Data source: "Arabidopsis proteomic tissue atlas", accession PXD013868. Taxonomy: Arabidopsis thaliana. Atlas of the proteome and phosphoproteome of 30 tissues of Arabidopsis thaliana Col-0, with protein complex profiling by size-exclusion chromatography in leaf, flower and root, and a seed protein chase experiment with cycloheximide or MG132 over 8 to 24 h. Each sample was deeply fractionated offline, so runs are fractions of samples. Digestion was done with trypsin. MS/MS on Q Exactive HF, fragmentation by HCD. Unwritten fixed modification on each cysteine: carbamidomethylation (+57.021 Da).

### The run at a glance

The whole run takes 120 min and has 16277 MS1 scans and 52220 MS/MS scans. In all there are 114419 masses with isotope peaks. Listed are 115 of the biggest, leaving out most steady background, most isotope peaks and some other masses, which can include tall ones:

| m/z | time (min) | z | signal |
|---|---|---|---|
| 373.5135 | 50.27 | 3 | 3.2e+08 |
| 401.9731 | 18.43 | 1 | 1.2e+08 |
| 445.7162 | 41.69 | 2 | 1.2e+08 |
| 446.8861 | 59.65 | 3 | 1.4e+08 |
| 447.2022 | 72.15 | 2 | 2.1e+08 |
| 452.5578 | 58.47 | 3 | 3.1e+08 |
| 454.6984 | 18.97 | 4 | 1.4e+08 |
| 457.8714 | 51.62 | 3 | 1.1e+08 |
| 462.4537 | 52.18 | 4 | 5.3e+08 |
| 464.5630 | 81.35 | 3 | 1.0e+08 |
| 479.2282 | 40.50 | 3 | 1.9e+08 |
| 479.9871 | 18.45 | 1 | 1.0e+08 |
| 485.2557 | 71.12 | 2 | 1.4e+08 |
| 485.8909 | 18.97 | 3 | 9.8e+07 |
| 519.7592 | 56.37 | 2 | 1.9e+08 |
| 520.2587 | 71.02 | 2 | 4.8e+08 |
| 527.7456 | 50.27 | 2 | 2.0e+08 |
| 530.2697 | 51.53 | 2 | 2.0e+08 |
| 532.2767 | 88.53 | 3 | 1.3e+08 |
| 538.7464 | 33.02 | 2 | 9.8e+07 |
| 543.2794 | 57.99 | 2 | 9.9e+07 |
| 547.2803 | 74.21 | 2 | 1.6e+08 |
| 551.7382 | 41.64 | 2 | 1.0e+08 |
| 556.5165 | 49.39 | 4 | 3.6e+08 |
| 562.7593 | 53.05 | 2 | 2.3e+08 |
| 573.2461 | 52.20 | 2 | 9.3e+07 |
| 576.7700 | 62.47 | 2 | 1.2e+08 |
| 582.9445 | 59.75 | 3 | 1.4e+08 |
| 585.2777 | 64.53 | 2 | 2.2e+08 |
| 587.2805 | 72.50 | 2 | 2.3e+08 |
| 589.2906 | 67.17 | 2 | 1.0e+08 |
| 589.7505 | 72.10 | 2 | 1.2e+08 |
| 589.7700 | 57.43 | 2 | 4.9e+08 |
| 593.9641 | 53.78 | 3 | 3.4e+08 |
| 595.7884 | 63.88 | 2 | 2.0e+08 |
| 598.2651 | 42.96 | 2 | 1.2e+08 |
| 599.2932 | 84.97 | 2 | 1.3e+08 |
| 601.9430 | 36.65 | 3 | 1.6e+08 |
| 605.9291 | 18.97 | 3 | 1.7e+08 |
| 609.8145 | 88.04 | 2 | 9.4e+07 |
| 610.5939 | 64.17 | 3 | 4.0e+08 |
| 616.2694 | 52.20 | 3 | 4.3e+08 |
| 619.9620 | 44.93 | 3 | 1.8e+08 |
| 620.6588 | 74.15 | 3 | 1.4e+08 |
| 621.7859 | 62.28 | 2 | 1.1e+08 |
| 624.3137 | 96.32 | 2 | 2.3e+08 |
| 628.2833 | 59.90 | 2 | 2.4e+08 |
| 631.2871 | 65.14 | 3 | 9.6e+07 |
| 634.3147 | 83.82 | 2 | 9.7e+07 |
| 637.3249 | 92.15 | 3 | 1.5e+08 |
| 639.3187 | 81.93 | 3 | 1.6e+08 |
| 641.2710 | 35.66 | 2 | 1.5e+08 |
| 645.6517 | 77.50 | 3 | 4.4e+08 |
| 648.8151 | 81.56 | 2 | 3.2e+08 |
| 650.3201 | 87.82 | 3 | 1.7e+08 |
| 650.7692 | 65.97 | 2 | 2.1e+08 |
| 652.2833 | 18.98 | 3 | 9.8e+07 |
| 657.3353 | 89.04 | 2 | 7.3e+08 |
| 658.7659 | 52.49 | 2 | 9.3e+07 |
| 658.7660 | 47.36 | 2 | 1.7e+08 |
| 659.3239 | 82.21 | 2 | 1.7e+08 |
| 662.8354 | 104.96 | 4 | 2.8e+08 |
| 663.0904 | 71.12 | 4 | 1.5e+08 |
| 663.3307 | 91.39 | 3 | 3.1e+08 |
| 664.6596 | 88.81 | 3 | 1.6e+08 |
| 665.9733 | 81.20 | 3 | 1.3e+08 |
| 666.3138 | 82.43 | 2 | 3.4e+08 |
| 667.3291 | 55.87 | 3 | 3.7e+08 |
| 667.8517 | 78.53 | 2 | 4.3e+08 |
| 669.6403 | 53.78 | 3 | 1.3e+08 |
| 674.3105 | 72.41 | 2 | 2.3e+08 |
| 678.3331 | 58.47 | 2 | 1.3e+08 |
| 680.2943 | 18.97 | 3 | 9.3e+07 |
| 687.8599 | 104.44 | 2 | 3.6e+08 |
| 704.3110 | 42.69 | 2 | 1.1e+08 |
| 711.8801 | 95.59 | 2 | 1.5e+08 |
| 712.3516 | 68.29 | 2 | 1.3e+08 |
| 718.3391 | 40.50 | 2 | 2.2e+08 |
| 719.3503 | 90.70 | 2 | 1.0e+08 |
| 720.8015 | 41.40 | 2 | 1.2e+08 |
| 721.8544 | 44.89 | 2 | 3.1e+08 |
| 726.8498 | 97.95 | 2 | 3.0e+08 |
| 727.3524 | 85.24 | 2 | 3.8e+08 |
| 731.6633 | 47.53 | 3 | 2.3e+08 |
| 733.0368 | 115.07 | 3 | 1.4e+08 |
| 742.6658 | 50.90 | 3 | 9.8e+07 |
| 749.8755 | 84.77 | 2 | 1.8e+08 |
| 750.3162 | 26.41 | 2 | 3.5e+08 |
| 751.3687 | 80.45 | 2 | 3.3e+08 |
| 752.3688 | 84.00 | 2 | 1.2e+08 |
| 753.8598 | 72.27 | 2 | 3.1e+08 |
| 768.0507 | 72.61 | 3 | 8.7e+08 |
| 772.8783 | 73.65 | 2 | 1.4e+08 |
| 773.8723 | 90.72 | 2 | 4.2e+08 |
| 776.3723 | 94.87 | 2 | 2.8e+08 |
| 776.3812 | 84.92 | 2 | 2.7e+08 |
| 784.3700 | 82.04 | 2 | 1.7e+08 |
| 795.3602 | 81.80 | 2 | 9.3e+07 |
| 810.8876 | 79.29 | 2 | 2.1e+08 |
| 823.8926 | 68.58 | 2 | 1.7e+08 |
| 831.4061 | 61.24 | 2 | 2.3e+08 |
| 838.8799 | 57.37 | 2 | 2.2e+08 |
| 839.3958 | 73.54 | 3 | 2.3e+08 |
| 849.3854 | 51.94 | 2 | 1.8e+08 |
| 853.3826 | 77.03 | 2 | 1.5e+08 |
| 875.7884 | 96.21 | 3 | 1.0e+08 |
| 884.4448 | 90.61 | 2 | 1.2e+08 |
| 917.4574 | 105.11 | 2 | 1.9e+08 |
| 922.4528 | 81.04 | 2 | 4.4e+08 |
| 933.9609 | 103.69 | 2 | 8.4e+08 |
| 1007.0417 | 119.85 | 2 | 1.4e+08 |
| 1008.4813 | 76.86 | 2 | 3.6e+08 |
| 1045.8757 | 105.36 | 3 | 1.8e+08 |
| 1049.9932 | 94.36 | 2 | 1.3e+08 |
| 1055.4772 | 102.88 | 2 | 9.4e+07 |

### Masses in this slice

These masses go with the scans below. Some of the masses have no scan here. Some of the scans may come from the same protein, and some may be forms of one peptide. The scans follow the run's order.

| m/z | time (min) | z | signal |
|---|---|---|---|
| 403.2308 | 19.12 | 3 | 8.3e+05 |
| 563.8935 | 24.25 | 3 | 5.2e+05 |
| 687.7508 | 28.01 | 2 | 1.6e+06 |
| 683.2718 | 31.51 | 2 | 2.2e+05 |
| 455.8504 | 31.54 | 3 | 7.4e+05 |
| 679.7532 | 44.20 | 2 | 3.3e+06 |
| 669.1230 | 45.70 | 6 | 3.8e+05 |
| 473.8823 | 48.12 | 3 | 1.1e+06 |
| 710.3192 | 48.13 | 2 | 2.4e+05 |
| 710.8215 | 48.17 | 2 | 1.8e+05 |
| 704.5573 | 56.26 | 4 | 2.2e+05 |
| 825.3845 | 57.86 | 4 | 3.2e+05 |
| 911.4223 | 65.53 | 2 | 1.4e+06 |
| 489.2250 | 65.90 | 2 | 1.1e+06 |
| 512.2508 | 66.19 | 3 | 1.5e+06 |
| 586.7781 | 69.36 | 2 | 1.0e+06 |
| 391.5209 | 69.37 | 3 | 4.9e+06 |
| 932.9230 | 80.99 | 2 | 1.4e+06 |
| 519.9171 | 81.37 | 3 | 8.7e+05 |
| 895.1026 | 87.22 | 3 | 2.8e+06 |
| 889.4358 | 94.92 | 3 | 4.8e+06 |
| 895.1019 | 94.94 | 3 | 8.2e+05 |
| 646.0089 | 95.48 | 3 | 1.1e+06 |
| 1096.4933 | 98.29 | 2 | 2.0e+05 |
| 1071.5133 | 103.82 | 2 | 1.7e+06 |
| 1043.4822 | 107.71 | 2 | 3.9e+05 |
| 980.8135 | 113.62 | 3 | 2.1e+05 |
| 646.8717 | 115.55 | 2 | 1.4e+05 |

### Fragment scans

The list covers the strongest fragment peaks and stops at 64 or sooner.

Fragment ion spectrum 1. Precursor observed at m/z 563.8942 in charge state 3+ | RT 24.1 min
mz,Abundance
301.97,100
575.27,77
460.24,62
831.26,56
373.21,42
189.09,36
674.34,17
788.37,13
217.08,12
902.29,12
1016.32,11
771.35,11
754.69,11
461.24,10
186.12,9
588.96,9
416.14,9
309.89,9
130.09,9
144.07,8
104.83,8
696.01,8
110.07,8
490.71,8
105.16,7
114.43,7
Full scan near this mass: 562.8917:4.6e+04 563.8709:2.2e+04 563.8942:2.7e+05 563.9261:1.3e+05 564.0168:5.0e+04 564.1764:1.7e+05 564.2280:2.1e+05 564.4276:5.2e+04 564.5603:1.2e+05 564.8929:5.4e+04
What each peak is: 110.07 = H immonium | 130.09 = y(1)-NH3 | 189.09 = a(2) | 217.08 = b(2) | 373.21 = y(3) | 416.14 = b(7)++ | 460.24 = y(4) | 575.27 = y(5) | 674.34 = y(6) | 771.35 = y(7)-NH3 | 788.37 = y(7) | 831.26 = b(7) | 902.29 = b(8) | 1016.32 = b(9)
Candidate: DTSHDCDANVDSPEK
Certainty: 99%
Other candidates: none
Source protein: 18S pre-ribosomal assembly protein gar2-like protein (C24_LOCUS7296, A0A5S9WX87)

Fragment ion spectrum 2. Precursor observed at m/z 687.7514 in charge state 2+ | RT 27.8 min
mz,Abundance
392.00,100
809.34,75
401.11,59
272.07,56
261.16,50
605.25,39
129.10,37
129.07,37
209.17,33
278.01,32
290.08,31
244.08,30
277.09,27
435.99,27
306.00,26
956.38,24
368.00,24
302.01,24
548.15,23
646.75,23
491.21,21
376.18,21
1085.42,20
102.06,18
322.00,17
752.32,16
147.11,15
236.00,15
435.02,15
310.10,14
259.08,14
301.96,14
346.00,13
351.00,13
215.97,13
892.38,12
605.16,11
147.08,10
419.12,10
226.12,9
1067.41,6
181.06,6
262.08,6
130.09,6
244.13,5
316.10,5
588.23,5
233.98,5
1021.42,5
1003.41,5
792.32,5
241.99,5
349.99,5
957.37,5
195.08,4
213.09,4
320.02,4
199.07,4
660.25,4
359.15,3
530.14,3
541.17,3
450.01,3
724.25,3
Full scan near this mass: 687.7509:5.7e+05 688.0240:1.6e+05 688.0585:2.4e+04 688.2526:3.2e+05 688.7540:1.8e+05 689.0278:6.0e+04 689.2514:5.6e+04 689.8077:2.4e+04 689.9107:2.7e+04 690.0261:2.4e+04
What each peak is: 102.06 = a(1) | 129.10 = y(1)-H2O | 130.09 = y(1)-NH3 | 147.11 = y(1) | 244.13 = y(2)-NH3 | 259.08 = int(EM[Oxidation]-H2O) | 261.16 = y(2) | 262.08 = a(2) | 272.07 = b(2)-H2O | 277.09 = int(EM[Oxidation]) | 290.08 = b(2) | 359.15 = y(3)-NH3 | 376.18 = y(3) | 401.11 = b(3)-H2O | 419.12 = b(3) | 491.21 = y(4) | 548.15 = b(4)-H2O | 588.23 = y(5)-NH3 | 605.16 = b(5)-H2O | 605.25 = y(5) | 752.32 = y(6) | 792.32 = y(7)-NH3 | 809.34 = y(7) | 892.38 = y(8)-CH4SO | 956.38 = y(8) | 1021.42 = y(9)-CH4SO | 1067.41 = y(9)-H2O | 1085.42 = y(9)
Candidate: ECEM[Oxidation]GFNDDNK
Certainty: 99%
Other candidates: none
Source protein: peroxidase (AT9943_LOCUS21499, A0A7G2FKQ5)

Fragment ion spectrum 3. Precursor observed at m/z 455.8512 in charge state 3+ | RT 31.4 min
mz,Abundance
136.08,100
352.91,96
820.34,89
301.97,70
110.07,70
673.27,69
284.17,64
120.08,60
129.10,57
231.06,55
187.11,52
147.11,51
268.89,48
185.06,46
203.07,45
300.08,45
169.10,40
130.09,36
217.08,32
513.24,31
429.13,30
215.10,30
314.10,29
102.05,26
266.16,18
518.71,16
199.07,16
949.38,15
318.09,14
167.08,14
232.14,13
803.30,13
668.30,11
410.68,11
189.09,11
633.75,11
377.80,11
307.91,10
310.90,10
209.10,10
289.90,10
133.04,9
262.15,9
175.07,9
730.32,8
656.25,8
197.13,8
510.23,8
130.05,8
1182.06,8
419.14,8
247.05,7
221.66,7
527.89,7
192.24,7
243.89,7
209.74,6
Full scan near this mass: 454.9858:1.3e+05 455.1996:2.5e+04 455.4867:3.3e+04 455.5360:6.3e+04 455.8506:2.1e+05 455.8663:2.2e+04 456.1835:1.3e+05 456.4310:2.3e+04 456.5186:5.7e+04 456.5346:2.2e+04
What each peak is: 102.05 = E immonium | 110.07 = H immonium | 120.08 = F immonium | 129.10 = y(1)-H2O | 130.09 = y(1)-NH3 | 133.04 = C(cam) immonium | 147.11 = y(1) | 187.11 = a(2) | 215.10 = b(2) | 266.16 = y(2)-H2O | 284.17 = y(2) | 300.08 = int(DDS-H2O) | 318.09 = int(DDS) | 410.68 = y(6)++ | 513.24 = y(4) | 518.71 = y(8)++ | 656.25 = y(5)-NH3 | 673.27 = y(5) | 803.30 = y(6)-NH3 | 820.34 = y(6) | 949.38 = y(7)
Candidate: VDDSEFCNDHK
Certainty: 99%
Other candidates: none
Source protein: 18S pre-ribosomal assembly protein gar2-like protein (C24_LOCUS7296, A0A5S9WX87)

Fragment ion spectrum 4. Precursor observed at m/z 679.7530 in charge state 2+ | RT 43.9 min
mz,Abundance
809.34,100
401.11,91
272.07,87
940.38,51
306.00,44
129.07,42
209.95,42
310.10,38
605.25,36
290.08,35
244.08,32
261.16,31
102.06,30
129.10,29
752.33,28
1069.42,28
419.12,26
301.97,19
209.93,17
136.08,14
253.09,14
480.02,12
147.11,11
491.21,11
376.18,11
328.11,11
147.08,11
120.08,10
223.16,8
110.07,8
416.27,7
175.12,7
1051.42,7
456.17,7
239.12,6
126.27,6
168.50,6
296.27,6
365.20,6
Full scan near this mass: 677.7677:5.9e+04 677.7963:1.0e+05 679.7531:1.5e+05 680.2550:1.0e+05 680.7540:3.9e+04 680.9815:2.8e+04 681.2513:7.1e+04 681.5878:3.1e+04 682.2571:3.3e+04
Compared with scan 2, this peptide measures about 16.00 Da lighter. The peaks in common include that scan's b(3), y(1), y(2), y(3), y(4), y(5), y(6) and y(7). Shifted by that mass: that scan's y(8) to 940.38, y(9) to 1069.42.
What each peak is: 102.06 = a(1) | 120.08 = F immonium | 129.10 = y(1)-H2O | 147.11 = y(1) | 261.16 = y(2) | 272.07 = b(2)-H2O | 290.08 = b(2) | 376.18 = y(3) | 401.11 = b(3)-H2O | 419.12 = b(3) | 491.21 = y(4) | 605.25 = y(5) | 752.33 = y(6) | 809.34 = y(7) | 940.38 = y(8) | 1051.42 = y(9)-H2O | 1069.42 = y(9)
Candidate: ECEMGFNDDNK
Certainty: 99%
Other candidates: none
Source protein: peroxidase (AT9943_LOCUS21499, A0A7G2FKQ5)

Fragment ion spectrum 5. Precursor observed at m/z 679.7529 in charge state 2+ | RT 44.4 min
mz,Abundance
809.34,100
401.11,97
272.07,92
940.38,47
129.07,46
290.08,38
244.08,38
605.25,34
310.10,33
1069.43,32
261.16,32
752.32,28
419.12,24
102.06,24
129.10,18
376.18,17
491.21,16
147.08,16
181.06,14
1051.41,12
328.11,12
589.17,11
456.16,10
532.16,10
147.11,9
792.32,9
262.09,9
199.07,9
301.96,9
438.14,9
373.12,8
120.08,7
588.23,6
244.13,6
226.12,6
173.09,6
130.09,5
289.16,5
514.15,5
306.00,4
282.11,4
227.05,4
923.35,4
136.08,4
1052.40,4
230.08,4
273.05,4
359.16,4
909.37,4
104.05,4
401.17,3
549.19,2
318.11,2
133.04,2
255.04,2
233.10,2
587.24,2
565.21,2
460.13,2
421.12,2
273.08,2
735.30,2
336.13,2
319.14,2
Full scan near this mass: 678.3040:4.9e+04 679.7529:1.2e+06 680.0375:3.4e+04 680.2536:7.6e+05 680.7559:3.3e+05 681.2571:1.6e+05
Same precursor as scan 4. Shared peaks include scan 4's y(2), y(3), y(4), y(5), y(6), y(7), y(8) and y(9).
What each peak is: 102.06 = a(1) | 104.05 = M immonium | 120.08 = F immonium | 129.10 = y(1)-H2O | 130.09 = y(1)-NH3 | 133.04 = C(cam) immonium | 147.11 = y(1) | 230.08 = int(ND) | 244.13 = y(2)-NH3 | 261.16 = y(2) | 262.09 = a(2) | 272.07 = b(2)-H2O | 290.08 = b(2) | 318.11 = int(EMG) | 319.14 = int(GFN) | 359.16 = y(3)-NH3 | 376.18 = y(3) | 401.11 = b(3)-H2O | 419.12 = b(3) | 421.12 = int(CEM) | 491.21 = y(4) | 532.16 = b(4)-H2O | 587.24 = y(5)-H2O | 588.23 = y(5)-NH3 | 589.17 = b(5)-H2O | 605.25 = y(5) | 735.30 = y(6)-NH3 | 752.32 = y(6) | 792.32 = y(7)-NH3 | 809.34 = y(7) | 923.35 = y(8)-NH3 | 940.38 = y(8) | 1051.41 = y(9)-H2O | 1052.40 = y(9)-NH3 | 1069.43 = y(9)
Candidate: ECEMGFNDDNK
Certainty: 99%
Other candidates: none
Source protein: peroxidase (AT9943_LOCUS21499, A0A7G2FKQ5)

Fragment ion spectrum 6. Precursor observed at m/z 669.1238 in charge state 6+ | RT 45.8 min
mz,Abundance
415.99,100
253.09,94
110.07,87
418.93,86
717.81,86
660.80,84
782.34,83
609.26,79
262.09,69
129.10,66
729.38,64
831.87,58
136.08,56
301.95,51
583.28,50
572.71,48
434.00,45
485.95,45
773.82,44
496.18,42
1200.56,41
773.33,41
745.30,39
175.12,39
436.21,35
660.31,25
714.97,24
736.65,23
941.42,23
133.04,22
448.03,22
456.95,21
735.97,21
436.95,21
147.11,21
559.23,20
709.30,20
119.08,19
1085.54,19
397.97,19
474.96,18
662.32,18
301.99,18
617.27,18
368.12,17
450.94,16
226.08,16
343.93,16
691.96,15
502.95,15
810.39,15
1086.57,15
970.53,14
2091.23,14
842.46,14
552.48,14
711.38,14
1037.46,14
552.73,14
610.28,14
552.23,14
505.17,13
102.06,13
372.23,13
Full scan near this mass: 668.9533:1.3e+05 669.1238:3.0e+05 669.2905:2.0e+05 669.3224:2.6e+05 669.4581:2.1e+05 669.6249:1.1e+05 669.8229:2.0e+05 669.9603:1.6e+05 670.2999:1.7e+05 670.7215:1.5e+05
What each peak is: 102.06 = E immonium | 110.07 = H immonium | 133.04 = C(cam) immonium | 136.08 = Y immonium | 175.12 = y(1) | 262.09 = b(2) | 436.21 = y(4) | 505.17 = b(4) | 583.28 = y(5) | 617.27 = y(10)++ | 660.80 = y(11)++ | 691.96 = b(17)+++ | 709.30 = y(12)-NH3++ | 711.38 = y(6) | 717.81 = y(12)++ | 745.30 = b(18)+++ | 773.33 = y(13)-H2O++ | 773.82 = y(13)-NH3++ | 782.34 = y(13)++ | 831.87 = y(14)++ | 941.42 = y(8) | 1037.46 = b(17)++
Candidate: TCNEPEKPETENHHQQNCLVENSYEDDKFSSSR at M+1
Certainty: 85%
Other candidates: none
Source protein: 18S pre-ribosomal assembly protein gar2-like protein (C24_LOCUS7296, A0A5S9WX87)

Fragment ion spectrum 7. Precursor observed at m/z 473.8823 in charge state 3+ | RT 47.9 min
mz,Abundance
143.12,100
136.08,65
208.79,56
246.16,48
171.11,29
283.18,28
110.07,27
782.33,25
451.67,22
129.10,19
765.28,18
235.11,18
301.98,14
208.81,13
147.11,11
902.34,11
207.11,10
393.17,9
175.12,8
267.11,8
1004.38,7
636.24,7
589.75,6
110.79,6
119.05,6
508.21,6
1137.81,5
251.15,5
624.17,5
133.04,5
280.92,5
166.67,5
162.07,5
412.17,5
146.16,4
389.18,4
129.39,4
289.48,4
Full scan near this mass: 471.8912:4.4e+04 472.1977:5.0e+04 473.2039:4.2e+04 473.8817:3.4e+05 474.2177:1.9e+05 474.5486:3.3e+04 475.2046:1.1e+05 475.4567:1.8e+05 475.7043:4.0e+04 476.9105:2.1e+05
What each peak is: 110.07 = H immonium | 133.04 = C(cam) immonium | 136.08 = Y immonium | 143.12 = a(2) | 171.11 = b(2) | 175.12 = y(1) | 207.11 = int(AY-CO) | 235.11 = int(AY) | 246.16 = y(2) | 251.15 = int(LH) | 267.11 = int(HE) | 451.67 = y(7)++ | 508.21 = y(8)++ | 589.75 = y(9)++ | 636.24 = y(5) | 765.28 = y(6) | 902.34 = y(7)
Candidate: GLAYLHEDCDAR
Certainty: 99%
Other candidates: none
Source protein: G-type lectin S-receptor-like serine/threonine-protein kinase SD2-5 (SD25, Q8RWZ5)

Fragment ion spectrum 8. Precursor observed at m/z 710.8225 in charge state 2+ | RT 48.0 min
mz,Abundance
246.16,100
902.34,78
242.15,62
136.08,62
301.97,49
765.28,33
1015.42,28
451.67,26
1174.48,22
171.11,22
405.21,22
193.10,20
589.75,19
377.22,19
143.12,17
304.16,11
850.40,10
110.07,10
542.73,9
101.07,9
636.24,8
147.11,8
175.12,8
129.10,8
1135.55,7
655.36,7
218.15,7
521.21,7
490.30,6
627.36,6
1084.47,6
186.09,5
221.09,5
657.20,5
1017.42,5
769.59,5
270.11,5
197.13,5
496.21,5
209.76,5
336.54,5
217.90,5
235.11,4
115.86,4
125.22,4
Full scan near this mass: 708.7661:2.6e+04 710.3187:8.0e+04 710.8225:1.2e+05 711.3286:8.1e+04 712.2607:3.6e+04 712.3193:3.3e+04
What each peak is: 110.07 = H immonium | 136.08 = Y immonium | 143.12 = a(2) | 171.11 = b(2) | 175.12 = y(1) | 235.11 = int(AY) | 242.15 = b(3) | 246.16 = y(2) | 377.22 = a(4) | 405.21 = b(4) | 451.67 = y(7)++ | 521.21 = y(4) | 589.75 = y(9)++ | 627.36 = a(6) | 636.24 = y(5) | 655.36 = b(6) | 765.28 = y(6) | 902.34 = y(7) | 1015.42 = y(8) | 1174.48 = b(10)
Candidate: GLAYLHEDCDAR at M+1
Certainty: 99%
Other candidates: none
Source protein: G-type lectin S-receptor-like serine/threonine-protein kinase SD2-5 (SD25, Q8RWZ5)

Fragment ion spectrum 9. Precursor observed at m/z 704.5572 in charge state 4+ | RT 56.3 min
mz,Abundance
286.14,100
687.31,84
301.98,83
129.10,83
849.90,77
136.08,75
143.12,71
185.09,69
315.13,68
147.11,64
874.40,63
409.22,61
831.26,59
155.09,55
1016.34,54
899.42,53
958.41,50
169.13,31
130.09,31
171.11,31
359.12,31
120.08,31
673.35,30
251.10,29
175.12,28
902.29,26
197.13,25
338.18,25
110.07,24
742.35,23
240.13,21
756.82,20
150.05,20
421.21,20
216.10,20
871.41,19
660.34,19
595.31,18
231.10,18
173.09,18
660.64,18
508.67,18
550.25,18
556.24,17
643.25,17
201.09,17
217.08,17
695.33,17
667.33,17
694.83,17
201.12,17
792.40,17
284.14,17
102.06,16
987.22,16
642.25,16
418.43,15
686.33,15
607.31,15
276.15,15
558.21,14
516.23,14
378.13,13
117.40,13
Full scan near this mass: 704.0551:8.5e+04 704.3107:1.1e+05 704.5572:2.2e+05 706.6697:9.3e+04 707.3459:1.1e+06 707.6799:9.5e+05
What each peak is: 102.06 = E immonium | 110.07 = H immonium | 120.08 = F immonium | 129.10 = y(1)-H2O | 130.09 = y(1)-NH3 | 136.08 = Y immonium | 147.11 = y(1) | 217.08 = b(2) | 508.67 = b(9)++ | 556.24 = y(4) | 558.21 = b(10)++ | 792.40 = y(13)++ | 831.26 = b(7) | 849.90 = y(14)++ | 899.42 = y(7) | 902.29 = b(8) | 1016.34 = b(9)
Candidate: DTSHDCDANVDSPEKKDPVFYMDK at M+2
Certainty: 90%
Other candidates: none
Source protein: 18S pre-ribosomal assembly protein gar2-like protein (C24_LOCUS7296, A0A5S9WX87)

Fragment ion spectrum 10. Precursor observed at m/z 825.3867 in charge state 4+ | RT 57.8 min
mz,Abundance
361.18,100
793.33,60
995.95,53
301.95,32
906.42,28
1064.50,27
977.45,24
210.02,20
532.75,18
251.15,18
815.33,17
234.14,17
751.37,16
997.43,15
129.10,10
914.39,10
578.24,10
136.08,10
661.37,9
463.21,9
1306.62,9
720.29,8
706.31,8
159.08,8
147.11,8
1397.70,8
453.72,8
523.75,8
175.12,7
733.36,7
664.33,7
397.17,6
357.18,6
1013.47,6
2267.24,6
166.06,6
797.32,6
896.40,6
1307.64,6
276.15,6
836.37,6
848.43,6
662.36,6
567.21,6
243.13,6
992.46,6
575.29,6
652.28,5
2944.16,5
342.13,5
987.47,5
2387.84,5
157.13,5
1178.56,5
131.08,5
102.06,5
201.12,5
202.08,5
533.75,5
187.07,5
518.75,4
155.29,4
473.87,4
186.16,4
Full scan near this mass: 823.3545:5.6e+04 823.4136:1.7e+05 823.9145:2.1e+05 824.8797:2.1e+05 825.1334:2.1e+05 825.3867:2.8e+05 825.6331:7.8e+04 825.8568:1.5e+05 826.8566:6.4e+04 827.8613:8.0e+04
What each peak is: 102.06 = E immonium | 129.10 = y(1)-H2O | 131.08 = a(2) | 147.11 = y(1) | 159.08 = b(2) | 201.12 = int(LS) | 202.08 = int(NS) | 234.14 = y(2) | 243.13 = int(EI) | 342.13 = int(EPD) | 357.18 = b(4) | 397.17 = y(7)++ | 453.72 = y(8)++ | 463.21 = y(4) | 523.75 = b(11)-H2O++ | 532.75 = b(11)++ | 578.24 = y(5) | 652.28 = y(12)-NH3++ | 664.33 = b(7) | 706.31 = y(6) | 733.36 = b(8)-H2O | 751.37 = b(8) | 793.33 = y(7) | 848.43 = b(9) | 906.42 = y(8) | 977.45 = y(9) | 995.95 = y(18)++ | 1064.50 = b(11) | 1306.62 = b(13)
Candidate: ASPTHGLSPSEIEPDENSKDEVAISQDNDSK at M+2
Certainty: 99%
Other candidates: none
Source protein: 18S pre-ribosomal assembly protein gar2-like protein (C24_LOCUS7296, A0A5S9WX87)

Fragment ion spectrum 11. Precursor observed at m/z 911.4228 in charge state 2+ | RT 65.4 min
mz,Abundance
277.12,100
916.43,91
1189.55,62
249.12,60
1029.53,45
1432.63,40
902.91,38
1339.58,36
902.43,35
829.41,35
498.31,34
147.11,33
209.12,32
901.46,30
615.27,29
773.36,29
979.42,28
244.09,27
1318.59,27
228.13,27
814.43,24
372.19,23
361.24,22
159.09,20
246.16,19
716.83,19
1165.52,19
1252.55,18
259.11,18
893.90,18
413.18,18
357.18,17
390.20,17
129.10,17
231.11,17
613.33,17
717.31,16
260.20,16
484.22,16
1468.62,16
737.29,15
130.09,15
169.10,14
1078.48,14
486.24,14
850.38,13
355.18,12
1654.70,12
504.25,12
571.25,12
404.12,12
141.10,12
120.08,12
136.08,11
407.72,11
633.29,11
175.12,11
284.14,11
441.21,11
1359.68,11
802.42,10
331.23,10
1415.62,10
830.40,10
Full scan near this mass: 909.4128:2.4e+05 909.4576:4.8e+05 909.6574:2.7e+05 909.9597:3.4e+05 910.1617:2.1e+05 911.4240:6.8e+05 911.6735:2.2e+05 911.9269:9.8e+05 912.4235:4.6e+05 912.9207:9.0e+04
What each peak is: 120.08 = F immonium | 129.10 = y(1)-H2O | 130.09 = y(1)-NH3 | 147.11 = y(1) | 228.13 = int(LN) | 244.09 = int(NE) | 249.12 = a(2) | 259.11 = b(2)-H2O | 260.20 = y(2) | 277.12 = b(2) | 357.18 = int(LNE) | 361.24 = y(3) | 372.19 = b(3)-H2O | 390.20 = b(3) | 404.12 = int(NEC) | 486.24 = b(4)-H2O | 498.31 = y(4) | 504.25 = b(4) | 613.33 = y(5) | 615.27 = b(5)-H2O | 633.29 = b(5) | 716.83 = y(12)++ | 773.36 = y(13)++ | 829.41 = y(7) | 902.91 = precursor-NH3++ | 916.43 = y(8) | 1029.53 = y(9) | 1189.55 = y(10) | 1318.59 = y(11) | 1415.62 = y(12)-NH3 | 1432.63 = y(12)
Candidate: EFLNECLSSEDHTIK
Certainty: 99%
Other candidates: none
Source protein: Importin subunit beta-1 (KPNB1, Q9FJD4)

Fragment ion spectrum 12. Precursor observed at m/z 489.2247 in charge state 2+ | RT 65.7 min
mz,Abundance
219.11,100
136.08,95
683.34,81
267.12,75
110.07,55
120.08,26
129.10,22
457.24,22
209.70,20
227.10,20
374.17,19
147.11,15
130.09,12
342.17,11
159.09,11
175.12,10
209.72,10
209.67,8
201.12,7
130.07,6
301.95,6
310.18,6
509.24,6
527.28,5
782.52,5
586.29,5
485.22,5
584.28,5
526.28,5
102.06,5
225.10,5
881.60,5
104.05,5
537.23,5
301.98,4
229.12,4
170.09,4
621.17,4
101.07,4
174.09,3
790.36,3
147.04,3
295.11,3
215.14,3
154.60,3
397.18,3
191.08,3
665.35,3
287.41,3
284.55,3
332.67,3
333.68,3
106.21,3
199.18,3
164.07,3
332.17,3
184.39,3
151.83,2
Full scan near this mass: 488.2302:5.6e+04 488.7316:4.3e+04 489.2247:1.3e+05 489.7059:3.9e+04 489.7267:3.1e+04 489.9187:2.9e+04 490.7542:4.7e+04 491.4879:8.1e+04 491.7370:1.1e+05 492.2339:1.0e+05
What each peak is: 102.06 = E immonium | 104.05 = M immonium | 120.08 = F immonium | 129.10 = y(1)-H2O | 130.09 = y(1)-NH3 | 136.08 = Y immonium | 147.11 = y(1) | 227.10 = int(PE) | 267.12 = a(2) | 295.11 = b(2) | 310.18 = y(2) | 342.17 = y(5)++ | 374.17 = int(PEF) | 457.24 = y(3) | 537.23 = int(PEFY) | 586.29 = y(4) | 683.34 = y(5)
Candidate: YMPEFYK
Certainty: 99%
Other candidates: none
Source protein: Importin subunit beta-1 (KPNB1, Q9FJD4)

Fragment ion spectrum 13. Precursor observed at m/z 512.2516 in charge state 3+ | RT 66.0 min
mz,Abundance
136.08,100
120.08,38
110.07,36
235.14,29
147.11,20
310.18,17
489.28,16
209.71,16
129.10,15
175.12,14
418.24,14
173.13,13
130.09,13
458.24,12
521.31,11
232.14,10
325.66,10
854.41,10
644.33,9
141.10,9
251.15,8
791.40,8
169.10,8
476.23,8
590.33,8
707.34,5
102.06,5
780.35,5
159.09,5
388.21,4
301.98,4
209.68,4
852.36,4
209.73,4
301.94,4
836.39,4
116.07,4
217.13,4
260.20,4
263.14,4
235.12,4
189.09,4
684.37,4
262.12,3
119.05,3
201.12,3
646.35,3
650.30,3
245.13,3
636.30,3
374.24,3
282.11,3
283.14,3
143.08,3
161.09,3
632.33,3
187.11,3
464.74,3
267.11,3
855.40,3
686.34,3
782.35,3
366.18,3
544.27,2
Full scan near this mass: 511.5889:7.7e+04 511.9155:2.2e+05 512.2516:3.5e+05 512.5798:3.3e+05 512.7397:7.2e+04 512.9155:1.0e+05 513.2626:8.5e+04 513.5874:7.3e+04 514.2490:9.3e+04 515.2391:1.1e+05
What each peak is: 110.07 = H immonium | 120.08 = F immonium | 129.10 = y(1)-H2O | 130.09 = y(1)-NH3 | 136.08 = Y immonium | 147.11 = y(1) | 251.15 = b(2) | 260.20 = y(2) | 262.12 = int(FN) | 325.66 = b(5)++ | 374.24 = y(3) | 388.21 = b(3) | 521.31 = y(4) | 650.30 = b(5) | 684.37 = y(5)
Candidate: LHHFDSNYFNIK
Certainty: 99%
Other candidates: none
Source protein: Eukaryotic translation initiation factor 3 subunit I (C24_LOCUS10988, A0A5S9X7F3)

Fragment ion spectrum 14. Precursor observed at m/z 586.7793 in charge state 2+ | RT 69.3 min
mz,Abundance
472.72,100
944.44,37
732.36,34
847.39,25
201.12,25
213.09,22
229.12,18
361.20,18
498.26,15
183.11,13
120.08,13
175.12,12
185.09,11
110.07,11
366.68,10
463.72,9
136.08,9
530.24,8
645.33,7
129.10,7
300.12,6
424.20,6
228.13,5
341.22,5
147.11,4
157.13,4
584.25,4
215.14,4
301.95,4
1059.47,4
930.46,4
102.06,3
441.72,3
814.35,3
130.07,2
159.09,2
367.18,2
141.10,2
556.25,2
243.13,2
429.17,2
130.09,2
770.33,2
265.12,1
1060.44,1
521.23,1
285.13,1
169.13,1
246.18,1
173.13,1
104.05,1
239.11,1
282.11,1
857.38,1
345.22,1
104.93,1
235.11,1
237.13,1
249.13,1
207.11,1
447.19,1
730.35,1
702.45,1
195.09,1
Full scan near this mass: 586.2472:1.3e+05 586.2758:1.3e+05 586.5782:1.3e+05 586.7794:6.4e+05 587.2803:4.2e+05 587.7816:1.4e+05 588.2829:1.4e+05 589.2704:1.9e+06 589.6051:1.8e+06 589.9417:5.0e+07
What each peak is: 110.07 = H immonium | 120.08 = F immonium | 159.09 = W immonium | 175.12 = y(1) | 185.09 = int(DP-CO) | 201.12 = a(2) | 207.11 = int(SF-CO) | 213.09 = int(DP) | 229.12 = b(2) | 235.11 = int(SF) | 282.11 = int(PDS-H2O) | 285.13 = int(FH) | 300.12 = int(PDS) | 361.20 = y(2) | 366.68 = y(5)++ | 424.20 = y(6)++ | 447.19 = int(PDSF) | 463.72 = y(7)-H2O++ | 472.72 = y(7)++ | 498.26 = y(3) | 521.23 = y(8)-H2O++ | 530.24 = y(8)++ | 584.25 = int(PDSFH) | 645.33 = y(4) | 732.36 = y(5) | 770.33 = int(PDSFHW) | 847.39 = y(6) | 944.44 = y(7) | 1059.47 = y(8)
Candidate: LDPDSFHWR
Certainty: 99%
Other candidates: none
Source protein: Proline-tRNA ligase (DUF1680) (At5g12950, Q9LXU4)

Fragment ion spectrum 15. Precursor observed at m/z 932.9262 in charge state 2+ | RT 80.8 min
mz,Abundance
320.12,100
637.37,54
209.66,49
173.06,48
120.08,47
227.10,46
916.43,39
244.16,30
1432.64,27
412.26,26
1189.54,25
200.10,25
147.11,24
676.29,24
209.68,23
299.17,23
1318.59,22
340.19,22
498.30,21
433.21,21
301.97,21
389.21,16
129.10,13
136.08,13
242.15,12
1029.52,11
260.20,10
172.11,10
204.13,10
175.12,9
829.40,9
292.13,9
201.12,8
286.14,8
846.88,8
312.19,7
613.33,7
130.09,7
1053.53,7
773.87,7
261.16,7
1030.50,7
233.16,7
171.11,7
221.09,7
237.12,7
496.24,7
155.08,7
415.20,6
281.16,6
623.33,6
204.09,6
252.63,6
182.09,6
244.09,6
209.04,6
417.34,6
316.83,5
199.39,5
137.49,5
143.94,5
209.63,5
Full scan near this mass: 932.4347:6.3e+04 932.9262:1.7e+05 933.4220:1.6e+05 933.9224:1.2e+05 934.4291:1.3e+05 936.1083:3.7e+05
Relative to scan 11, the neutral mass is about 43.01 Da heavier. Recurring here: that scan's y(4), y(5), y(7), y(8), y(9), y(10), y(11) and y(12). Shifted by that mass: that scan's b(2) to 320.12, b(3) to 433.21, b(5) to 676.29.
What each peak is: 120.08 = F immonium | 129.10 = y(1)-H2O | 130.09 = y(1)-NH3 | 147.11 = y(1) | 173.06 = b(1) | 201.12 = int(LS) | 233.16 = int(FL-CO) | 244.09 = int(NE) | 260.20 = y(2) | 261.16 = int(FL) | 292.13 = a(2) | 320.12 = b(2) | 415.20 = y(7)++ | 433.21 = b(3) | 498.30 = y(4) | 613.33 = y(5) | 676.29 = b(5) | 829.40 = y(7) | 916.43 = y(8) | 1029.52 = y(9) | 1189.54 = y(10) | 1318.59 = y(11) | 1432.64 = y(12)
Candidate: [Carbamyl]-EFLNECLSSEDHTIK
Certainty: 90%
Other candidates: none
Source protein: Importin subunit beta-1 (KPNB1, Q9FJD4)

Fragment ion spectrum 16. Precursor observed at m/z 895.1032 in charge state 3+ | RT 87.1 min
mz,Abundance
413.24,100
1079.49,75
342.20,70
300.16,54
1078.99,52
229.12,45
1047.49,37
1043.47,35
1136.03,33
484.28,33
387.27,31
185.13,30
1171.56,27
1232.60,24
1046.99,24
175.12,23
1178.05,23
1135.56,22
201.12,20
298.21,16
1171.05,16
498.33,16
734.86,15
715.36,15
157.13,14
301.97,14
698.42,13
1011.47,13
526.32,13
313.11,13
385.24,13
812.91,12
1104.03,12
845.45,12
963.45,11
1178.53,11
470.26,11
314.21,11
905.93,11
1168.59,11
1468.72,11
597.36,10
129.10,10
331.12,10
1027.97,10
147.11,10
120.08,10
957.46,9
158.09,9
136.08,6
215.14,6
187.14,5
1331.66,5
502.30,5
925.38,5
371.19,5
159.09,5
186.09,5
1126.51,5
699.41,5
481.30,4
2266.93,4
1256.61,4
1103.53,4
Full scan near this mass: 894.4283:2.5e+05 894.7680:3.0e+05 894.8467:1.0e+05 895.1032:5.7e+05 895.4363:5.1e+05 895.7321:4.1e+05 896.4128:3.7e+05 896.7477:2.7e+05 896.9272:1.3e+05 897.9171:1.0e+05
What each peak is: 157.13 = int(IA-CO) | 158.09 = y(1)-NH3 | 175.12 = y(1) | 185.13 = int(IA) | 186.09 = int(GQ) | 201.12 = a(2) | 229.12 = b(2) | 298.21 = int(IAL) | 300.16 = int(DIA) | 313.11 = int(QSD-H2O) | 314.21 = a(3) | 331.12 = int(QSD) | 342.20 = b(3) | 385.24 = a(4) | 387.27 = y(3) | 413.24 = b(4) | 498.33 = a(5) | 502.30 = y(4) | 526.32 = b(5) | 597.36 = b(6) | 698.42 = y(6) | 734.86 = y(13)++ | 812.91 = y(15)++ | 845.45 = y(7) | 905.93 = y(17)++ | 963.45 = y(18)++ | 1011.47 = y(19)-CH4SO++ | 1043.47 = y(19)++ | 1046.99 = y(20)-CH4SO++ | 1047.49 = y(20)-CH4SO++ M+1 | 1078.99 = y(20)++ | 1079.49 = y(20)++ M+1 | 1126.51 = y(21)-H2O++ | 1168.59 = y(11)-CH4SO | 1171.05 = y(22)++ | 1171.56 = y(22)++ M+1 | 1232.60 = y(11) | 1331.66 = y(12) | 1468.72 = y(13)
Candidate: IDIALACDADGVHVGQSDM[Oxidation]PVDLVR at M+1
Certainty: 99%
Other candidates: none
Source protein: Thiamine biosynthetic bifunctional enzyme TH1, chloroplastic (TH1, Q5M731)

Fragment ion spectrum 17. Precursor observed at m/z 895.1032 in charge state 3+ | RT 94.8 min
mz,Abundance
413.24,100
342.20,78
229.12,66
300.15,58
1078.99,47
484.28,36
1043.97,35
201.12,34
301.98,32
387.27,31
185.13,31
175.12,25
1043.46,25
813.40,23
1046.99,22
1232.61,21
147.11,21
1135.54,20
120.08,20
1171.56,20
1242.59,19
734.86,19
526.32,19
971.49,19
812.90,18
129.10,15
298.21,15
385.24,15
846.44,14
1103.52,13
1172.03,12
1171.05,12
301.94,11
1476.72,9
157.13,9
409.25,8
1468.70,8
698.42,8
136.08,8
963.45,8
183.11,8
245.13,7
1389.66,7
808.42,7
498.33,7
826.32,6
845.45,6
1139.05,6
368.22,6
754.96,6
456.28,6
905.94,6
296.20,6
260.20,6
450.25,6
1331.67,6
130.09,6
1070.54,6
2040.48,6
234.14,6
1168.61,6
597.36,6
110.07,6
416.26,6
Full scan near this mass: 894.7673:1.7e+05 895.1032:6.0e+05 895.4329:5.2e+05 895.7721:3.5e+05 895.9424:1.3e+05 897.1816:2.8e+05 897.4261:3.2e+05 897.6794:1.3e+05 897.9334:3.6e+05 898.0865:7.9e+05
What each peak is: 110.07 = H immonium | 157.13 = int(IA-CO) | 175.12 = y(1) | 185.13 = int(IA) | 201.12 = a(2) | 229.12 = b(2) | 298.21 = int(IAL) | 300.15 = int(DIA) | 342.20 = b(3) | 385.24 = a(4) | 387.27 = y(3) | 413.24 = b(4) | 498.33 = a(5) | 526.32 = b(5) | 597.36 = b(6) | 698.42 = y(6) | 734.86 = y(13)++ | 812.90 = y(15)++ | 813.40 = y(15)++ M+1 | 845.45 = y(7) | 905.94 = y(17)++ | 963.45 = y(18)++ | 1043.46 = y(19)++ | 1043.97 = y(19)++ M+1 | 1046.99 = y(20)-CH4SO++ | 1078.99 = y(20)++ | 1135.54 = y(21)++ | 1139.05 = y(22)-CH4SO++ | 1171.05 = y(22)++ | 1171.56 = y(22)++ M+1 | 1232.61 = y(11) | 1331.67 = y(12) | 1468.70 = y(13)
Candidate: IDIALACDADGVHVGQSDM[Oxidation]PVDLVR at M+1
Certainty: 99%
Other candidates: none
Source protein: Thiamine biosynthetic bifunctional enzyme TH1, chloroplastic (TH1, Q5M731)

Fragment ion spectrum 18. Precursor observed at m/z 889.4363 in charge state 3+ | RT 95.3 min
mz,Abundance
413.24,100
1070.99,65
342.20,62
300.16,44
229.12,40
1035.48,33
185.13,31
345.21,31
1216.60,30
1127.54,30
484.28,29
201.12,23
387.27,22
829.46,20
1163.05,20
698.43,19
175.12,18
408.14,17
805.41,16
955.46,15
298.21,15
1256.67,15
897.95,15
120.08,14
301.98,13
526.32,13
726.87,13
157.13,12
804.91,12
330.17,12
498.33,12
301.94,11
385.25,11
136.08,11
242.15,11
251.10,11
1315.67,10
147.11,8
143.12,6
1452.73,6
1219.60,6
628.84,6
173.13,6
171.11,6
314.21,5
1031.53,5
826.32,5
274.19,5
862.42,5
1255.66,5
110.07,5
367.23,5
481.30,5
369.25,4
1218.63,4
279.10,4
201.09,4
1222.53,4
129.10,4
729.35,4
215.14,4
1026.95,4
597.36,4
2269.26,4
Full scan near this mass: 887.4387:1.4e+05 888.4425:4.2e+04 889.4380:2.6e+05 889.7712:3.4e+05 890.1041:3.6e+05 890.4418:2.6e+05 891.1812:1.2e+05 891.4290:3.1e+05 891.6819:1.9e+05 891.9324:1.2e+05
What each peak is: 110.07 = H immonium | 157.13 = int(IA-CO) | 175.12 = y(1) | 185.13 = int(IA) | 201.12 = a(2) | 229.12 = b(2) | 274.19 = y(2) | 298.21 = int(IAL) | 300.16 = int(DIA) | 314.21 = a(3) | 342.20 = b(3) | 369.25 = int(IALA) | 385.25 = a(4) | 387.27 = y(3) | 413.24 = b(4) | 498.33 = a(5) | 526.32 = b(5) | 597.36 = b(6) | 726.87 = y(13)++ | 804.91 = y(15)++ | 805.41 = y(15)++ M+1 | 829.46 = y(7) | 862.42 = y(16)++ | 897.95 = y(17)++ | 955.46 = y(18)++ | 1026.95 = y(19)-NH3++ | 1031.53 = y(9) | 1035.48 = y(19)++ | 1070.99 = y(20)++ | 1127.54 = y(21)++ | 1163.05 = y(22)++ | 1216.60 = y(11) | 1219.60 = y(23)++ | 1315.67 = y(12) | 1452.73 = y(13)
Candidate: IDIALACDADGVHVGQSDMPVDLVR
Certainty: 99%
Other candidates: none
Source protein: Thiamine biosynthetic bifunctional enzyme TH1, chloroplastic (TH1, Q5M731)

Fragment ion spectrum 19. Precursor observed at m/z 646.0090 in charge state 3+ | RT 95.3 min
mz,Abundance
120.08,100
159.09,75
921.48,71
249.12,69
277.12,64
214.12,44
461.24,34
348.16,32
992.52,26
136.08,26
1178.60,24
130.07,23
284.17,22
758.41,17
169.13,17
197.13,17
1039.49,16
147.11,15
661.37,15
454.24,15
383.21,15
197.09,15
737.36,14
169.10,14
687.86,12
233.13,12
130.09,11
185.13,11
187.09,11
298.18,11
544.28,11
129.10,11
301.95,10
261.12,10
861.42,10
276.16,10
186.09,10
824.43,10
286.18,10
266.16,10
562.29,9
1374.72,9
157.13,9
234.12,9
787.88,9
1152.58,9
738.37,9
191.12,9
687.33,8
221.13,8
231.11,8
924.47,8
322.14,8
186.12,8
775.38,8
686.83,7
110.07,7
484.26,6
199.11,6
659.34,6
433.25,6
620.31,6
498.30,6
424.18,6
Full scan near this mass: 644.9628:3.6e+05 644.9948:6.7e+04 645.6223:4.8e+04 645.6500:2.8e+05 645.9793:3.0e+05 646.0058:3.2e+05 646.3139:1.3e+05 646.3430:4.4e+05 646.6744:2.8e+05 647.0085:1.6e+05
What each peak is: 110.07 = H immonium | 120.08 = F immonium | 129.10 = y(1)-H2O | 130.09 = y(1)-NH3 | 136.08 = Y immonium | 147.11 = y(1) | 157.13 = int(AI-CO) | 159.09 = W immonium | 169.10 = int(AP) | 169.13 = int(PV-CO) | 185.13 = int(AI) | 197.13 = int(PV) | 199.11 = int(TP) | 233.13 = int(PY-CO) | 249.12 = a(2) | 261.12 = int(PY) | 266.16 = y(2)-H2O | 277.12 = b(2) | 284.17 = y(2) | 286.18 = int(AIT) | 298.18 = int(TPV) | 348.16 = b(3) | 383.21 = int(PVW) | 424.18 = int(PYY) | 433.25 = a(4) | 454.24 = int(PVWA) | 461.24 = b(4) | 484.26 = int(TPVW) | 498.30 = y(4) | 544.28 = b(5)-H2O | 562.29 = b(5) | 659.34 = b(6) | 661.37 = y(5) | 687.86 = y(11)++ | 758.41 = b(7) | 775.38 = int(PYYTIH) | 824.43 = y(6) | 921.48 = y(7) | 992.52 = y(8) | 1178.60 = y(9) | 1374.72 = y(11)
Candidate: FEAITPVWAPYYTIHK
Certainty: 90%
Other candidates: none
Source protein: Proline-tRNA ligase (DUF1680) (At5g12950, Q9LXU4)
Probable co-eluting peptide: VNFTTGYIDYDKLEEK, 3+, precursor 645.65. Ions: 214.12 = b(2) | 276.16 = y(2) | 620.31 = b(6) | 924.47 = y(7) | 1039.49 = y(8) | 1152.58 = y(9)

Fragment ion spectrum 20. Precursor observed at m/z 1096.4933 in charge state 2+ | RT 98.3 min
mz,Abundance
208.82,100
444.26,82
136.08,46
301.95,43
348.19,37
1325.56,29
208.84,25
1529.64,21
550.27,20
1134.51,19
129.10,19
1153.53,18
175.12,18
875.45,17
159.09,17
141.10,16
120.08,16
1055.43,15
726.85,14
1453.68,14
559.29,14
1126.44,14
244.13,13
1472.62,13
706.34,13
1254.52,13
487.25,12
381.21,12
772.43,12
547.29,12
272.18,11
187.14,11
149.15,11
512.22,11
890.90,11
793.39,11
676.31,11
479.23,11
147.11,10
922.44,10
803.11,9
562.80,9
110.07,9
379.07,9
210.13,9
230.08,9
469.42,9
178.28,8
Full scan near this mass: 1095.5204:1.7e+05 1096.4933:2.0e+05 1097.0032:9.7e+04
What each peak is: 120.08 = F immonium | 136.08 = Y immonium | 175.12 = y(1) | 348.19 = b(3) | 479.23 = b(4) | 550.27 = b(5) | 1055.43 = y(8) | 1254.52 = y(10) | 1325.56 = y(11) | 1472.62 = y(12) | 1529.64 = y(13)
Candidate: ALYMALGFAQANFNNDM[Oxidation]ER
Certainty: 90%
Other candidates: none
Source protein: Importin subunit beta-1 (KPNB1, Q9FJD4)

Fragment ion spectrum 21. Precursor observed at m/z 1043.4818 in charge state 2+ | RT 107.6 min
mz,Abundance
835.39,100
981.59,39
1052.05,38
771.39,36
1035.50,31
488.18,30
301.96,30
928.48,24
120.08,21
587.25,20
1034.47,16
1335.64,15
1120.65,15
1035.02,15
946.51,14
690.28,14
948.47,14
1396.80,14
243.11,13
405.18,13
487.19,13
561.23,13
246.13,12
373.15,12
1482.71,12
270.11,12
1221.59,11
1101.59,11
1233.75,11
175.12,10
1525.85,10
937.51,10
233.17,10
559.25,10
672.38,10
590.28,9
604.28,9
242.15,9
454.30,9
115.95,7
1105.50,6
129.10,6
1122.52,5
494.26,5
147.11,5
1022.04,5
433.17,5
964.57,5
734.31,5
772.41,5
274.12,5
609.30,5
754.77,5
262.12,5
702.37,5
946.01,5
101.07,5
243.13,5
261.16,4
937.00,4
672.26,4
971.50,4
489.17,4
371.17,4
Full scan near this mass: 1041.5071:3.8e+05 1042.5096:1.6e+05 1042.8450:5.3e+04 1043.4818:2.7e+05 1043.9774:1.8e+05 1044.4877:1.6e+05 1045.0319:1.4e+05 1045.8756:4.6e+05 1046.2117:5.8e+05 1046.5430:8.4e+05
What each peak is: 101.07 = a(1) | 120.08 = F immonium | 129.10 = y(1)-H2O | 147.11 = y(1) | 243.11 = b(2) | 262.12 = int(NF) | 274.12 = int(WS) | 373.15 = b(3)-NH3 | 487.19 = b(4)-H2O | 488.18 = b(4)-NH3 | 494.26 = y(4) | 587.25 = b(5)-NH3 | 604.28 = b(5) | 609.30 = y(5) | 734.31 = b(6)-NH3 | 771.39 = y(7)-CH4SO | 835.39 = y(7) | 948.47 = y(8) | 971.50 = y(9)-CH4SO | 1034.47 = precursor-H2O++ | 1035.50 = y(9) | 1221.59 = y(10) | 1335.64 = y(11) | 1482.71 = y(12)
Candidate: QNFDVFNWSIPEDM[Oxidation]LSK
Certainty: 99%
Other candidates: none
Source protein: Aldo-keto reductase family 4 member C10 (AKR4C10, Q84TF0)

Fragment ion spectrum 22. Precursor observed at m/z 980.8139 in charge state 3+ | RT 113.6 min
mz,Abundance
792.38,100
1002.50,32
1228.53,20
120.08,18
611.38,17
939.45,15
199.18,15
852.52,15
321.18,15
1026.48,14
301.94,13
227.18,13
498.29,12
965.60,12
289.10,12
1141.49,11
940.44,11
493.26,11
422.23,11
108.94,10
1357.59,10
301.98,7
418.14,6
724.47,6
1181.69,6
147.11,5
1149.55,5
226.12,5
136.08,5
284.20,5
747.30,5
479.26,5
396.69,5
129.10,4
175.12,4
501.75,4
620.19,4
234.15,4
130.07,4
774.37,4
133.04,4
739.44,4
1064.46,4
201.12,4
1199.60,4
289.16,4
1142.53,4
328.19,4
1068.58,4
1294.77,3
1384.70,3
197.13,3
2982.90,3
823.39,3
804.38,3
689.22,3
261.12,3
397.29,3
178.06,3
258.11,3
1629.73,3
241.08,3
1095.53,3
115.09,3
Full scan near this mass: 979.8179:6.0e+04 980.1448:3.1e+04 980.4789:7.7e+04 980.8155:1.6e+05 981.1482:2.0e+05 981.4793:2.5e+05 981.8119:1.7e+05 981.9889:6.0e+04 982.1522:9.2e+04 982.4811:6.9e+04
What each peak is: 120.08 = F immonium | 129.10 = y(1)-H2O | 133.04 = C(cam) immonium | 147.11 = y(1) | 199.18 = a(2) | 201.12 = int(LS) | 227.18 = b(2) | 234.15 = y(2) | 258.11 = int(QE) | 284.20 = b(3) | 289.10 = int(CQ) | 321.18 = y(3) | 328.19 = int(LDV) | 396.69 = y(8)++ | 397.29 = b(4) | 418.14 = int(CQE) | 422.23 = y(4) | 493.26 = y(5) | 611.38 = b(6) | 724.47 = b(7) | 774.37 = y(8)-H2O | 792.38 = y(8) | 852.52 = b(8) | 939.45 = y(9) | 965.60 = b(9) | 1026.48 = y(10) | 1141.49 = y(11) | 1181.69 = b(11) | 1228.53 = y(12) | 1294.77 = b(12) | 1357.59 = y(13)
Candidate: LIGLDVLQLSEICQESDSFPSDATSSK at M+1
Certainty: 98%
Other candidates: none
Source protein: hypothetical protein (AT9943_LOCUS18922, A0A7G2FBZ1)

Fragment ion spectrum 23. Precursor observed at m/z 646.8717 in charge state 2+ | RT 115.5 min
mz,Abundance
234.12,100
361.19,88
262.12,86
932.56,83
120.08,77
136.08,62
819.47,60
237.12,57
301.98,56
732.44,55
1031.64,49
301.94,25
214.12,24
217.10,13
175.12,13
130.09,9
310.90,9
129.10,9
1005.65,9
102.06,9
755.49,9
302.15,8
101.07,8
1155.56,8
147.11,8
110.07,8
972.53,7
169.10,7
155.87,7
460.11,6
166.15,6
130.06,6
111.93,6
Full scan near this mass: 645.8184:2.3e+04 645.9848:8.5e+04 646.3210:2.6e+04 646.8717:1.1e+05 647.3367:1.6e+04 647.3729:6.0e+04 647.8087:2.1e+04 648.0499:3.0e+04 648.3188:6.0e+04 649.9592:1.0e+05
What each peak is: 120.08 = F immonium | 175.12 = y(1) | 234.12 = a(2) | 262.12 = b(2) | 361.19 = b(3) | 732.44 = y(6) | 819.47 = y(7) | 932.56 = y(8) | 1031.64 = y(9)
Candidate: NFVLSPLFSLR
Certainty: 99%
Other candidates: none
Source protein: Proline-tRNA ligase (DUF1680) (At5g12950, Q9LXU4)

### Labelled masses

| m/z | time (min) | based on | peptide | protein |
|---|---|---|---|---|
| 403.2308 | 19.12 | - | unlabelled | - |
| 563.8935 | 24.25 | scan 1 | DTSHDCDANVDSPEK | 18S pre-ribosomal assembly protein gar2-like protein (A0A5S9WX87) |
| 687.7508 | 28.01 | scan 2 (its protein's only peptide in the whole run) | ECEM[Oxidation]GFNDDNK | peroxidase (A0A7G2FKQ5) (rests on one peptide) |
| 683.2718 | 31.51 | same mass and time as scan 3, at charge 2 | VDDSEFCNDHK | 18S pre-ribosomal assembly protein gar2-like protein (A0A5S9WX87) |
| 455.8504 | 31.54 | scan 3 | VDDSEFCNDHK | 18S pre-ribosomal assembly protein gar2-like protein (A0A5S9WX87) |
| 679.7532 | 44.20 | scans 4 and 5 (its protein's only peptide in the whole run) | ECEMGFNDDNK | peroxidase (A0A7G2FKQ5) (rests on one peptide) |
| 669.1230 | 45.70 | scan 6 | TCNEPEKPETENHHQQNCLVENSYEDDKFSSSR at M+1 | 18S pre-ribosomal assembly protein gar2-like protein (A0A5S9WX87) |
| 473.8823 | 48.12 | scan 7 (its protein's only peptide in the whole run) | GLAYLHEDCDAR | SD25 (rests on one peptide) |
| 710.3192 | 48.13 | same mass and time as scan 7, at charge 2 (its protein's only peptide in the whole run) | GLAYLHEDCDAR | SD25 (rests on one peptide) |
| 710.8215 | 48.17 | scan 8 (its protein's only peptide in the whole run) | GLAYLHEDCDAR at M+1 | SD25 (rests on one peptide) |
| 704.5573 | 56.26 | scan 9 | DTSHDCDANVDSPEKKDPVFYMDK at M+2 | 18S pre-ribosomal assembly protein gar2-like protein (A0A5S9WX87) |
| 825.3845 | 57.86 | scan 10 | ASPTHGLSPSEIEPDENSKDEVAISQDNDSK at M+2 | 18S pre-ribosomal assembly protein gar2-like protein (A0A5S9WX87) |
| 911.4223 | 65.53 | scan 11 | EFLNECLSSEDHTIK | KPNB1 |
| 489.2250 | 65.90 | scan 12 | YMPEFYK | KPNB1 |
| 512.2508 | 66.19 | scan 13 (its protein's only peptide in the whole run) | LHHFDSNYFNIK | Eukaryotic translation initiation factor 3 subunit I (A0A5S9X7F3) (rests on one peptide) |
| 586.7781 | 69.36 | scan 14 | LDPDSFHWR | Proline-tRNA ligase (DUF1680) (Q9LXU4) |
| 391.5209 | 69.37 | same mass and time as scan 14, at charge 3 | LDPDSFHWR | Proline-tRNA ligase (DUF1680) (Q9LXU4) |
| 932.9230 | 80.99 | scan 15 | [Carbamyl]-EFLNECLSSEDHTIK | KPNB1 |
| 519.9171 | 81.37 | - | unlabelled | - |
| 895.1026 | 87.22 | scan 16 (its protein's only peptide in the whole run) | IDIALACDADGVHVGQSDM[Oxidation]PVDLVR at M+1 | TH1 (rests on one peptide) |
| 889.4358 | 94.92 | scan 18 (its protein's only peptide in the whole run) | IDIALACDADGVHVGQSDMPVDLVR | TH1 (rests on one peptide) |
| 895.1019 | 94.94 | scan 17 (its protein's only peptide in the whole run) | IDIALACDADGVHVGQSDM[Oxidation]PVDLVR at M+1 | TH1 (rests on one peptide) |
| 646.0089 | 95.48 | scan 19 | FEAITPVWAPYYTIHK | Proline-tRNA ligase (DUF1680) (Q9LXU4) |
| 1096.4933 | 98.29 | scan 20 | ALYMALGFAQANFNNDM[Oxidation]ER | KPNB1 |
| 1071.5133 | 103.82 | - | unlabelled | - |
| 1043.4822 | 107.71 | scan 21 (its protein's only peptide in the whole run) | QNFDVFNWSIPEDM[Oxidation]LSK | AKR4C10 (rests on one peptide) |
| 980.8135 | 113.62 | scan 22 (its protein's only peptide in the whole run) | LIGLDVLQLSEICQESDSFPSDATSSK at M+1 | hypothetical protein (A0A7G2FBZ1) (rests on one peptide) |
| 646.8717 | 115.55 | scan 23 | NFVLSPLFSLR | Proline-tRNA ligase (DUF1680) (Q9LXU4) |

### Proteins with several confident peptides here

- Scans 1, 3, 6, 9 and 10: 5 peptides of 18S pre-ribosomal assembly protein gar2-like protein (C24_LOCUS7296, A0A5S9WX87). These scans cover residues 70-93, 169-179, 215-245 and 325-357 of its 439 residues.
- Scans 11, 12, 15 and 20: 3 peptides of Importin subunit beta-1 (KPNB1, Q9FJD4). These scans cover residues 199-217, 644-650 and 840-854 of its 870 residues.
- Scans 14, 19 and 23: 3 peptides of Proline-tRNA ligase (DUF1680) (At5g12950, Q9LXU4). These scans cover residues 114-122, 224-239 and 839-849 of its 861 residues.